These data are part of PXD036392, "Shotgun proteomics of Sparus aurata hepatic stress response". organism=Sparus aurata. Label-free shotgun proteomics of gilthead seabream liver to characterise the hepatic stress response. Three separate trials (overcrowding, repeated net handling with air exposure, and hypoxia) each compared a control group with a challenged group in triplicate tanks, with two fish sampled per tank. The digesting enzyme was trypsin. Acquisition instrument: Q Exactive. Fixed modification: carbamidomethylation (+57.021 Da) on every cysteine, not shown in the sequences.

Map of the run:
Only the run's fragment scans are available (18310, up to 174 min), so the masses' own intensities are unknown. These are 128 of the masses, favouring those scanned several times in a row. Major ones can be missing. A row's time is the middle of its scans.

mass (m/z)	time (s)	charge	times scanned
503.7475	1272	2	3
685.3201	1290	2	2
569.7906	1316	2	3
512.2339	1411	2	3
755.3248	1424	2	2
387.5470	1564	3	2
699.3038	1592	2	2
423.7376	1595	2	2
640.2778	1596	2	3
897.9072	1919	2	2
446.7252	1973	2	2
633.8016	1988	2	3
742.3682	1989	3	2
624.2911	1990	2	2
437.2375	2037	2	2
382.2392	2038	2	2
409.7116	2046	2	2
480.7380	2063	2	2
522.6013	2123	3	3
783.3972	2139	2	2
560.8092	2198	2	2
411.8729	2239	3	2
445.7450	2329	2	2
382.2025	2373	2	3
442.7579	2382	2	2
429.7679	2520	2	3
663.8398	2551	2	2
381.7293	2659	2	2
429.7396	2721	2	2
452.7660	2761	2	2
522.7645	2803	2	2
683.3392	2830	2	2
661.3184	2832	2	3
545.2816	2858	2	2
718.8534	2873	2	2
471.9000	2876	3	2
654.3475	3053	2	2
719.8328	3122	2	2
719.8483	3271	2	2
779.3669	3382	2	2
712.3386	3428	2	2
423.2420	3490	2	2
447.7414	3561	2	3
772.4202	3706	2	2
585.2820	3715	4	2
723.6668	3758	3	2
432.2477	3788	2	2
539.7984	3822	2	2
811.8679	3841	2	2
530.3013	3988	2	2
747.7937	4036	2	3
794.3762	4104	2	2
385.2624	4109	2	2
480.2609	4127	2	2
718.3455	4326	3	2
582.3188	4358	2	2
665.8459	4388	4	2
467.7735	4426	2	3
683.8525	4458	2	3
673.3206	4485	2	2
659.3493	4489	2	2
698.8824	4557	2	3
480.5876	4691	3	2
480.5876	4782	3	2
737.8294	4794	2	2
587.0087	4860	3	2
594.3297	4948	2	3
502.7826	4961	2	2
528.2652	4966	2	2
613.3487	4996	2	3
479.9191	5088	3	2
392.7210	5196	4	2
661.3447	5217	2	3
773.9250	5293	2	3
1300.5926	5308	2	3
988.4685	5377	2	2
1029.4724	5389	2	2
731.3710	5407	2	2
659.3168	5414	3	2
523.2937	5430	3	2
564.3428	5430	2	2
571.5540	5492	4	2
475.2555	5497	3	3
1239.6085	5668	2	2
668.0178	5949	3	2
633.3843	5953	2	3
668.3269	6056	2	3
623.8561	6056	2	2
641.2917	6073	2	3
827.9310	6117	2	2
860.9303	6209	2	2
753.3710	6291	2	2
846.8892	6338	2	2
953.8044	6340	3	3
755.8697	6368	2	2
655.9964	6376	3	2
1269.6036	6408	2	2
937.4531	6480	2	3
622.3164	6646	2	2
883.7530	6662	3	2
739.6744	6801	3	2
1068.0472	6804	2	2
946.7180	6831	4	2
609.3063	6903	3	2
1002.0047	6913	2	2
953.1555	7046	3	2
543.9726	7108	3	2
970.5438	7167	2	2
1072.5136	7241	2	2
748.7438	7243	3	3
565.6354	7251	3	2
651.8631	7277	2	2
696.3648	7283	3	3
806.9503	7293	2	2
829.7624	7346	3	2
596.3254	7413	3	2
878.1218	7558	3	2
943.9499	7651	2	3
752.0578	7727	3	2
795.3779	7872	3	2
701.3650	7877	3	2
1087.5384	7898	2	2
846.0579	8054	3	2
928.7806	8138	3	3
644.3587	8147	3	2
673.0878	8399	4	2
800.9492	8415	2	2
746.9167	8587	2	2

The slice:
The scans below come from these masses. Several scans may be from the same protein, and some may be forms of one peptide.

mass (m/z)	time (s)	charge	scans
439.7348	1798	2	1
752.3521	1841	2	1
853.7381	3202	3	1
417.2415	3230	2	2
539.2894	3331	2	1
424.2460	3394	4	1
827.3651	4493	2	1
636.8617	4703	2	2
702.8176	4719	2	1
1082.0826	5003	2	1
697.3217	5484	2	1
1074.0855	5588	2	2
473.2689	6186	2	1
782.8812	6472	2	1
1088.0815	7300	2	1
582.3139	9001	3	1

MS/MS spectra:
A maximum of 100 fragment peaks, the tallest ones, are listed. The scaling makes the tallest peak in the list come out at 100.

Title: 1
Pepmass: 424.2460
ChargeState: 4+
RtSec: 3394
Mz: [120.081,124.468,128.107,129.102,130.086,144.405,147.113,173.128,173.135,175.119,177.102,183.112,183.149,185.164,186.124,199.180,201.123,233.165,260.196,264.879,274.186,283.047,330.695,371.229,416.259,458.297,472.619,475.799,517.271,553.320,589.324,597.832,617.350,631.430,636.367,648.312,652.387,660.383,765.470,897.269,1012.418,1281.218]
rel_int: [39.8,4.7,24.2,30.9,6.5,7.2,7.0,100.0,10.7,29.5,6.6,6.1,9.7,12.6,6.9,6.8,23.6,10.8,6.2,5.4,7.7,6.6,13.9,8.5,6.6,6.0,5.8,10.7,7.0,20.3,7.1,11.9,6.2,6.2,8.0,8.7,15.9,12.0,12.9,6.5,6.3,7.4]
Leading candidate: SIVTVEDGKLVHIQR (almost certain, 99%)
Peak annotations: 175.119 is y1, 416.259 is y3, 553.320 is y4, 652.387 is y5, 765.470 is y6, 475.799 is y8^2, 597.832 is y10^2, 201.123 is b2, 589.324 is y10-17^2, 183.112 is b2-18, 173.128 is a2, 186.124 is int(GK)

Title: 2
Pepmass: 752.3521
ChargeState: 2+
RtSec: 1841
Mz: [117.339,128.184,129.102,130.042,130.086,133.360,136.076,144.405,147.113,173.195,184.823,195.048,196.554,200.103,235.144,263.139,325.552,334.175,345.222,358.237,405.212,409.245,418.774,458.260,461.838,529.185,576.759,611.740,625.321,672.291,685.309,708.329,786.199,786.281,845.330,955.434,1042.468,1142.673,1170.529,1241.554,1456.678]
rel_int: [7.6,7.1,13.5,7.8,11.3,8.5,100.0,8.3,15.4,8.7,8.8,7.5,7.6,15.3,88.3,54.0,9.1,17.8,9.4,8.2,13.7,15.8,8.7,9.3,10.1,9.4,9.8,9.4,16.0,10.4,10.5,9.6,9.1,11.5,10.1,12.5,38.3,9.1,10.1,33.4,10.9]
Leading candidate: VYAQSNSESEYVK (almost certain, 99%)
Peak annotations: 147.113 is y1, 409.245 is y3, 625.321 is y5, 955.434 is y8, 1042.468 is y9, 1170.529 is y10, 1241.554 is y11, 263.139 is b2, 334.175 is b3, 129.102 is y1-18, 130.086 is y1-17, 576.759 is y10-18^2, 235.144 is a2, 200.103 is int(AQ), 136.076 is imm. Y

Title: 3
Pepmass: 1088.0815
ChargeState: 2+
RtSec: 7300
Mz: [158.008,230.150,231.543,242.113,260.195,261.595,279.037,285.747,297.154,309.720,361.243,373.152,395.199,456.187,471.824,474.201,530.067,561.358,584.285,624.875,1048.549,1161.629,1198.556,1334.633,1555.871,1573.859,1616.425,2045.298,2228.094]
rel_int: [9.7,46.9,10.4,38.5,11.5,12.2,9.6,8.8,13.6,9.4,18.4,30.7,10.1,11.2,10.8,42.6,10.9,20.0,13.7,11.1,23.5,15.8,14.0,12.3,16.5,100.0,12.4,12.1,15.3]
Leading candidate: [+27.9949]-VGGMTKPTTLISVEGDTVTLK (about even, 40%)
Peak annotations: 260.195 is y2, 361.243 is y3, 561.358 is y5, 1048.549 is y10, 1161.629 is y11, 1573.859 is y15, 242.113 is b3, 373.152 is b4, 474.201 is b5, 456.187 is b5-18, 584.285 is b6-18, 230.150 is int(TK)

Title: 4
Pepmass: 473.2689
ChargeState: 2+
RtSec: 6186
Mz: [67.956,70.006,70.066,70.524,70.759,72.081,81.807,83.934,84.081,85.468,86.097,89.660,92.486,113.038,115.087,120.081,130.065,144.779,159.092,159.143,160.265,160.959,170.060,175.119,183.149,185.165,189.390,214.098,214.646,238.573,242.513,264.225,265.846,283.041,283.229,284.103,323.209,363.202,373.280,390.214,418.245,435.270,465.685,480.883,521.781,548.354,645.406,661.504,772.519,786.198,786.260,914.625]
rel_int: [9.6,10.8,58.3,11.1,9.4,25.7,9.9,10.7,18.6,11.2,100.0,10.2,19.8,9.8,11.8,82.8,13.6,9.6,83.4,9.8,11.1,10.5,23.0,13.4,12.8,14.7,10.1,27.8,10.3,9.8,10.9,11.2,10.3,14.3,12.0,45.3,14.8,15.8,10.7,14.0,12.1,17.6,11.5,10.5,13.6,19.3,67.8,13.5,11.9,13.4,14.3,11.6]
Leading candidate: WNPLFIR (highly likely, 95%)
Peak annotations: 175.119 is y1, 435.270 is y3, 548.354 is y4, 645.406 is y5, 323.209 is y5^2, 418.245 is y3-17, 284.103 is b2-17, 70.066 is imm. P, 86.097 is imm. L/I, 120.081 is imm. F, 159.092 is imm. W

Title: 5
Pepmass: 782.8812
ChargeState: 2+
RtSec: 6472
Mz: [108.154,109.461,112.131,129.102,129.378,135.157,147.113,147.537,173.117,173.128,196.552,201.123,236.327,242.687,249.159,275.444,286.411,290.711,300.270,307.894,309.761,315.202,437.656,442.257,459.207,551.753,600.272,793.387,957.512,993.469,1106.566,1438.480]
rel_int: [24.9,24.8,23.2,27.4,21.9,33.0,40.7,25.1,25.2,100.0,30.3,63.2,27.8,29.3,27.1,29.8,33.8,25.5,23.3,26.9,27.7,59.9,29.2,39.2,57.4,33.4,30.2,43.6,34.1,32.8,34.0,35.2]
Leading candidate: TVEEIEAFMAEPAK (highly likely, 90%)
Peak annotations: 147.113 is y1, 315.202 is y3, 793.387 is y7, 993.469 is y9, 201.123 is b2, 459.207 is b4, 129.102 is y1-18, 173.128 is a2

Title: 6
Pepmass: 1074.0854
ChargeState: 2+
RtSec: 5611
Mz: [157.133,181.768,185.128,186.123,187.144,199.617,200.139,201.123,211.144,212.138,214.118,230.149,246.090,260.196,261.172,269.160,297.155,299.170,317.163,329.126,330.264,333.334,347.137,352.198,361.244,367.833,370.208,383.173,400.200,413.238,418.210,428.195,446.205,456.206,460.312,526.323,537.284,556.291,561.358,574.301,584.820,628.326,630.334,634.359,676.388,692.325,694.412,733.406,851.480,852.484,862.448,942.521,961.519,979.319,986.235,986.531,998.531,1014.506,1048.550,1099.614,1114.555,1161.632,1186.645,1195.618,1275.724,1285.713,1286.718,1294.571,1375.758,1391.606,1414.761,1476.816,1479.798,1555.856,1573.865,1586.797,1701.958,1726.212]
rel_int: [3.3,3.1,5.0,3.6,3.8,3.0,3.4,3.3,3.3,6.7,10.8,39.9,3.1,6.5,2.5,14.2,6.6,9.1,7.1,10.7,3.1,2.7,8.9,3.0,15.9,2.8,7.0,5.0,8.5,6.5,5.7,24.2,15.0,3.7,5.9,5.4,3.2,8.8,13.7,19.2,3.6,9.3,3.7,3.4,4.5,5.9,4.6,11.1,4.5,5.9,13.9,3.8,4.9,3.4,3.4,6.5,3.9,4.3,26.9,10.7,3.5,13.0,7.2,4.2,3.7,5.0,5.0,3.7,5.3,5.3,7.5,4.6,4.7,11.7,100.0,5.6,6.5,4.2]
Leading candidate: VGGMTKPTTLISVEGDTVTLK (almost certain, 99%)
Peak annotations: 260.196 is y2, 361.244 is y3, 460.312 is y4, 561.358 is y5, 676.388 is y6, 733.406 is y7, 862.448 is y8, 961.519 is y9, 1048.550 is y10, 1161.632 is y11, 1375.758 is y13, 1476.816 is y14, 1573.865 is y15, 1701.958 is y16, 851.480 is y16^2, 214.118 is b3, 446.205 is b5, 574.301 is b6, 986.531 is b10, 1099.614 is b11, 1186.645 is b12, 1285.713 is b13, 1414.761 is b14, 1586.797 is b16, 1555.856 is y15-18, 428.195 is b5-18, 556.291 is b6-18, 584.820 is b12-18^2, 634.359 is b13-18^2, 186.123 is a3, 418.210 is a5, 201.123 is int(IS), 212.138 is int(TK-18), 230.149 is int(TK), 246.090 is int(GGM), 347.137 is int(GGMT), 413.238 is int(PTTL), 526.323 is int(PTTLI), 1286.718 is b13 isotope

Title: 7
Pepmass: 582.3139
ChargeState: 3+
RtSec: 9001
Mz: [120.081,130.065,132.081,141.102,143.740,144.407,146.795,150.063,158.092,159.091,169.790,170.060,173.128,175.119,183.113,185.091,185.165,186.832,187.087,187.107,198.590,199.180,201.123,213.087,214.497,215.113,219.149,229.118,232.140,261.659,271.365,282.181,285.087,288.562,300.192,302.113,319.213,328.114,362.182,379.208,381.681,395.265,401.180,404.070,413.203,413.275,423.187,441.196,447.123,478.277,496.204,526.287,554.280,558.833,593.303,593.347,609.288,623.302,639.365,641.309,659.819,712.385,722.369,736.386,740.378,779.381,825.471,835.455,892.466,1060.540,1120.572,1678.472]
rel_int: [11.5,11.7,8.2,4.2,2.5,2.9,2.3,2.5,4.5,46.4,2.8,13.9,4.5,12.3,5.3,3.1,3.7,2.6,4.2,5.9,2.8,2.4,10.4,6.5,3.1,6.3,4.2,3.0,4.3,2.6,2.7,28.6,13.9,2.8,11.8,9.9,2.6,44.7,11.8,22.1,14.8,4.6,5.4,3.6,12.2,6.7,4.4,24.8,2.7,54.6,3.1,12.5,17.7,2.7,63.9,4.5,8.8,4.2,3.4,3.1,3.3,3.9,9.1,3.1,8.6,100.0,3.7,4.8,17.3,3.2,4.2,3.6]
Leading candidate: LSVLPDDLIWDVFGR (almost certain, 99%)
Peak annotations: 175.119 is y1, 232.140 is y2, 379.208 is y3, 478.277 is y4, 593.303 is y5, 779.381 is y6, 892.466 is y7, 1120.572 is y9, 201.123 is b2, 300.192 is b3, 413.275 is b4, 740.378 is b7, 158.092 is y1-17, 215.113 is y2-17, 362.182 is y3-17, 381.681 is y6-17^2, 183.113 is b2-18, 282.181 is b3-18, 395.265 is b4-18, 722.369 is b7-18, 835.455 is b8-18, 173.128 is a2, 712.385 is a7, 185.091 is int(PD-28), 187.107 is int(SV), 213.087 is int(PD), 229.118 is int(DL), 302.113 is int(WD), 328.114 is int(PDD), 401.180 is int(WDV), 441.196 is int(LPDD), 554.280 is int(PDDLI), 120.081 is imm. F, 159.091 is imm. W

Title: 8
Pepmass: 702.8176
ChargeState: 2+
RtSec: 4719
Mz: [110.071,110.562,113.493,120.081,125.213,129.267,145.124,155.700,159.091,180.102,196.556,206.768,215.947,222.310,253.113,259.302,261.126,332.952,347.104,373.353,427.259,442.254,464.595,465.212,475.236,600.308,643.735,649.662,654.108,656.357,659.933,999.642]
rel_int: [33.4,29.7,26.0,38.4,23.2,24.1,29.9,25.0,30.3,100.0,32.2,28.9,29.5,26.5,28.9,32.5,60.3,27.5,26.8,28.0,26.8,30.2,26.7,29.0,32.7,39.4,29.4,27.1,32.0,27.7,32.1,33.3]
Leading candidate: LM[+15.9949]AFDFGAAGNM[+15.9949]K (about even, 60%)
Peak annotations: 465.212 is y4, 261.126 is b2, 600.308 is y7-64, 120.081 is imm. F

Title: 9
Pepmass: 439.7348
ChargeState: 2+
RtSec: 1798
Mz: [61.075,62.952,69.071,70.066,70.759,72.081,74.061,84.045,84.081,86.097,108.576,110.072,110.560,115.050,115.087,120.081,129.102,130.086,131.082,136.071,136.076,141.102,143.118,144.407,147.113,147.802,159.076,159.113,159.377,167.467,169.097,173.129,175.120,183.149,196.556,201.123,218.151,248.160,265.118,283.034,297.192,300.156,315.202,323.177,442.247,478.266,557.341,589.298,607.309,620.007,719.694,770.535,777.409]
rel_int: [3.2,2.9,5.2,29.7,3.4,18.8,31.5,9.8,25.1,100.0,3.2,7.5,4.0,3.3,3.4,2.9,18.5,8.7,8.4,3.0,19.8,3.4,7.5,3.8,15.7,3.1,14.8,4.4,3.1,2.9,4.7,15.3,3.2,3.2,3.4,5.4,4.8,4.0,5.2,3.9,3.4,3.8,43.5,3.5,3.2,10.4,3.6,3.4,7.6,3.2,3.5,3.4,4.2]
Leading candidate: TGIEYPAK (almost certain, 99%)
Peak annotations: 147.113 is y1, 218.151 is y2, 315.202 is y3, 478.266 is y4, 607.309 is y5, 777.409 is y7, 159.076 is b2, 129.102 is y1-18, 130.086 is y1-17, 201.123 is y2-17, 297.192 is y3-18, 589.298 is y5-18, 74.061 is a1, 131.082 is a2, 141.102 is int(PA-28), 169.097 is int(PA), 300.156 is int(GIE), 70.066 is imm. P, 84.045 is imm. E-18, 84.081 is imm. K-17, 86.097 is imm. L/I, 136.076 is imm. Y

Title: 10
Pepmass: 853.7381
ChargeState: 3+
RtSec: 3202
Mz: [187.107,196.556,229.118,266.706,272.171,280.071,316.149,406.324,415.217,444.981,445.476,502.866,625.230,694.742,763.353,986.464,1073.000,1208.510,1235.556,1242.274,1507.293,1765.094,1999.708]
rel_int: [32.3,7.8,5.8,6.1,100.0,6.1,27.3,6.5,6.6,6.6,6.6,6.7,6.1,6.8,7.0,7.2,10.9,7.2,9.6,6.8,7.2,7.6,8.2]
Leading candidate: SVEVSSTGEPITHTGQVYDANDPR (about even, 60%)
Peak annotations: 272.171 is y2, 1235.556 is y11, 1073.000 is y20^2, 187.107 is b2, 316.149 is b3, 415.217 is b4, 229.118 is int(VE)

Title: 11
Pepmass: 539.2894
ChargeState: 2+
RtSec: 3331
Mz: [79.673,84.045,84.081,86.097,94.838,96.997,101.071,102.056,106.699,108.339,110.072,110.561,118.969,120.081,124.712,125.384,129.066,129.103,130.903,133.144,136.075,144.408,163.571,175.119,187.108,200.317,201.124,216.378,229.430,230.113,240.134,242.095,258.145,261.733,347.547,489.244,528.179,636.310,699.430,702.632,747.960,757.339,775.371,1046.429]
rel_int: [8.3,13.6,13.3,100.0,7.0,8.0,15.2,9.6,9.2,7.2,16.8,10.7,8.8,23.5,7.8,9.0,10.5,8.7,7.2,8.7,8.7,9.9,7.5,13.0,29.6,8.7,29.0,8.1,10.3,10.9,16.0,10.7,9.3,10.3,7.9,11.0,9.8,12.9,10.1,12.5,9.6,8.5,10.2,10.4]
Leading candidate: VSAALFAENR (more likely than not, 75%)
Peak annotations: 175.119 is y1, 489.244 is y4, 636.310 is y5, 187.108 is b2, 258.145 is b3, 240.134 is b3-18, 230.113 is int(SAA), 84.045 is imm. E-18, 86.097 is imm. L/I, 102.056 is imm. E, 120.081 is imm. F

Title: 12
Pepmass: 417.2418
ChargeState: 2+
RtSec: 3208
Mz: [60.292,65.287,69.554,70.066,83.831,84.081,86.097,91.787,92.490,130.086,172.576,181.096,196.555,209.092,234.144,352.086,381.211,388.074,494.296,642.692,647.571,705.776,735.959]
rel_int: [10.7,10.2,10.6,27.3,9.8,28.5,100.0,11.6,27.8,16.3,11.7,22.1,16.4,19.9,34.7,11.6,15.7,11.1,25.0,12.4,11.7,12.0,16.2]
Leading candidate: EPIIFSK (almost certain, 99%)
Peak annotations: 234.144 is y2, 381.211 is y3, 494.296 is y4, 130.086 is y1-17, 209.092 is b2-18, 70.066 is imm. P, 84.081 is imm. K-17, 86.097 is imm. L/I

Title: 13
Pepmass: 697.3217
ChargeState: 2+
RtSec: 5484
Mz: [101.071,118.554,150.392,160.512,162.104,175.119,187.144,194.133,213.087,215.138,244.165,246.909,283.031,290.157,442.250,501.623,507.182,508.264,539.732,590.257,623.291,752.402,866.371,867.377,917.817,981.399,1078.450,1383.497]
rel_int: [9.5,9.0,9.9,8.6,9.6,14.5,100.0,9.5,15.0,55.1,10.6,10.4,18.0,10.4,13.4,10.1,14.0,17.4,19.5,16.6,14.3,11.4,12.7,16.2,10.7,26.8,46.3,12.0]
Leading candidate: TLTPDQDDFWR (almost certain, 99%)
Peak annotations: 175.119 is y1, 508.264 is y3, 623.291 is y4, 866.371 is y6, 981.399 is y7, 1078.450 is y8, 539.732 is y8^2, 590.257 is y9^2, 215.138 is b2, 187.144 is a2, 213.087 is int(PD), 101.071 is imm. Q

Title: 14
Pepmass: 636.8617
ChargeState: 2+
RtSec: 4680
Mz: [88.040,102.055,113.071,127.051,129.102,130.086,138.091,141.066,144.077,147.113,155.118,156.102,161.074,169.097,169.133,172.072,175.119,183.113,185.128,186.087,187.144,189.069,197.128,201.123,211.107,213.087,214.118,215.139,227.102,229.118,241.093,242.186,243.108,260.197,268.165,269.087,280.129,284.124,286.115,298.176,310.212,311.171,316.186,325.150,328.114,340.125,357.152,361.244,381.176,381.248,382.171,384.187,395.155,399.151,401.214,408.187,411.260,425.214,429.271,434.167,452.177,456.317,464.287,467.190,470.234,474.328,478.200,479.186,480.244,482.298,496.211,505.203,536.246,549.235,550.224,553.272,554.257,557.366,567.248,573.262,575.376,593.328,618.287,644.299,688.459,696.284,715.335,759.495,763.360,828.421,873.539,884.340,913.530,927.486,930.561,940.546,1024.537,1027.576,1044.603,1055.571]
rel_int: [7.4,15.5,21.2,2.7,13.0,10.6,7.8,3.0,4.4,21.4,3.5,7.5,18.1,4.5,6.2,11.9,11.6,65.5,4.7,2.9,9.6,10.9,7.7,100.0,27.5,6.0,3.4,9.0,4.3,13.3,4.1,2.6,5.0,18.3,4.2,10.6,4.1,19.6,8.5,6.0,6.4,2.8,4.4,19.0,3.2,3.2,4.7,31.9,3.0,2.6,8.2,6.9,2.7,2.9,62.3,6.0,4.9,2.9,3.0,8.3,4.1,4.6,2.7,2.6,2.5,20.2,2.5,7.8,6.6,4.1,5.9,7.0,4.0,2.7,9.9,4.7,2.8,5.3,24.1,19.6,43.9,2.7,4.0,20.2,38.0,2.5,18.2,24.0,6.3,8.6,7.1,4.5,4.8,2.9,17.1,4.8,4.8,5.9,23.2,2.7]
Leading candidate: EVNGNALTLTLK (almost certain, 99%)
Peak annotations: 147.113 is y1, 260.197 is y2, 361.244 is y3, 474.328 is y4, 575.376 is y5, 688.459 is y6, 759.495 is y7, 873.539 is y8, 930.561 is y9, 1044.603 is y10, 229.118 is b2, 129.102 is y1-18, 130.086 is y1-17, 242.186 is y2-18, 456.317 is y4-18, 557.366 is y5-18, 913.530 is y9-17, 1027.576 is y10-17, 211.107 is b2-18, 325.150 is b3-18, 382.171 is b4-18, 496.211 is b5-18, 567.248 is b6-18, 102.055 is a1, 201.123 is a2, 144.077 is int(NG-28), 172.072 is int(NG), 185.128 is int(AL), 186.087 is int(NA), 187.144 is int(LT-28), 197.128 is int(LT-18), 214.118 is int(VN), 215.139 is int(LT), 243.108 is int(GNA), 286.115 is int(NGN), 298.176 is int(TLT-18), 316.186 is int(TLT), 357.152 is int(NGNA), 429.271 is int(LTLT)
Further peaks fit a co-eluting peptide: GMEPADPDAPVLAAGDPER/3 at m/z 636.63, with 175.119 is y1, 189.069 is b2, 401.214 is y3, 573.262 is y5, 644.299 is y6, 715.335 is y7, 828.421 is y8, 884.340 is b9, 927.486 is y9, 1024.537 is y10

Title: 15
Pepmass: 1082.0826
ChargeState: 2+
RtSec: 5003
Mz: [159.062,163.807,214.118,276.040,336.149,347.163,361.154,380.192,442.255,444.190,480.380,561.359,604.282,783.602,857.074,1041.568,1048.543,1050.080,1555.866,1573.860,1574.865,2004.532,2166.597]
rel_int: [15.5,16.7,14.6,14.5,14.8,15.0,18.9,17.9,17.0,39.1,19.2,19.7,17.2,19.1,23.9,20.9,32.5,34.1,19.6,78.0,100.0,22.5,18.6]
Relative to scan 6, the neutral mass is about 15.99 Da heavier. Recurring here: that scan's b3, y5, y10 and y15.
Leading candidate: VGGM[+15.9949]TKPTTLISVEGDTVTLK (highly likely, 90%)
Peak annotations: 561.359 is y5, 1048.543 is y10, 1573.860 is y15, 214.118 is b3, 361.154 is b4, 1555.866 is y15-18, 444.190 is b5-18, 1050.080 is parent-64^2, 1574.865 is y15 isotope

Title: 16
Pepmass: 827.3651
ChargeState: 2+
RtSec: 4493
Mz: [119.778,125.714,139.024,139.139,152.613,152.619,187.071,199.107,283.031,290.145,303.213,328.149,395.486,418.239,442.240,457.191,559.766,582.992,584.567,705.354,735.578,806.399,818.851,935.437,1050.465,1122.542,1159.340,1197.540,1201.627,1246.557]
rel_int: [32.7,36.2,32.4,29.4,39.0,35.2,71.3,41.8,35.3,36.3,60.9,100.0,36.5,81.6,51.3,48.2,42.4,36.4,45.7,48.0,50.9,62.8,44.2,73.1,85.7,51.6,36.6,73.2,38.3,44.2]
Leading candidate: [+27.9949]-LGEEFDETTADDRK (highly likely, 90%)
Peak annotations: 303.213 is y2, 418.239 is y3, 705.354 is y6, 806.399 is y7, 935.437 is y8, 1050.465 is y9, 1197.540 is y10, 199.107 is b2, 328.149 is b3, 457.191 is b4, 818.851 is parent-17^2, 187.071 is int(GE)

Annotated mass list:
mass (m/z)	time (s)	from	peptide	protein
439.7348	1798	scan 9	TGIEYPAK	US22 family protein (A0A671UJX4)
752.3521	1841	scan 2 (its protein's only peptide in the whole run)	VYAQSNSESEYVK	CYP4V2 (rests on one peptide)
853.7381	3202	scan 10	SVEVSSTGEPITHTGQVYDANDPR (uncertain)	NDUFS6, if the peptide is right
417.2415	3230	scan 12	EPIIFSK	FAHD2A
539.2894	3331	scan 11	VSAALFAENR (uncertain)	PEPD, if the peptide is right
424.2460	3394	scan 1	SIVTVEDGKLVHIQR	H-FABP
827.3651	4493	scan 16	[+27.9949]-LGEEFDETTADDRK	H-FABP
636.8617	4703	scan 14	EVNGNALTLTLK	H-FABP
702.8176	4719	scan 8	LM[+15.9949]AFDFGAAGNM[+15.9949]K (uncertain)	LIPA, if the peptide is right
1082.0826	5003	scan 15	VGGM[+15.9949]TKPTTLISVEGDTVTLK	H-FABP
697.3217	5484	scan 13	TLTPDQDDFWR	LIPA
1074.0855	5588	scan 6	VGGMTKPTTLISVEGDTVTLK	H-FABP
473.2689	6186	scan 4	WNPLFIR	Elastase 2 like (A0A671X6W7)
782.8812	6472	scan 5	TVEEIEAFMAEPAK	PEPD
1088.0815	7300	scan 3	[+27.9949]-VGGMTKPTTLISVEGDTVTLK (only a guess)	H-FABP, if the peptide is right
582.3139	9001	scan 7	LSVLPDDLIWDVFGR	LIPA

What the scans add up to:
- Scans 1, 6, 14, 15 and 16: 4 peptides of Cellular retinoic acid-binding protein 1 (H-FABP, M9P0N9). These scans cover residues 33-53, 67-80, 83-97 and 108-119 of its 133 residues. Scan 3 may belong here too.
- Scans 7 and 13: 2 peptides of Lipase (LIPA, A0A671XFV7). These scans cover residues 154-164 and 239-253 of its 421 residues. Scan 8 may belong here too.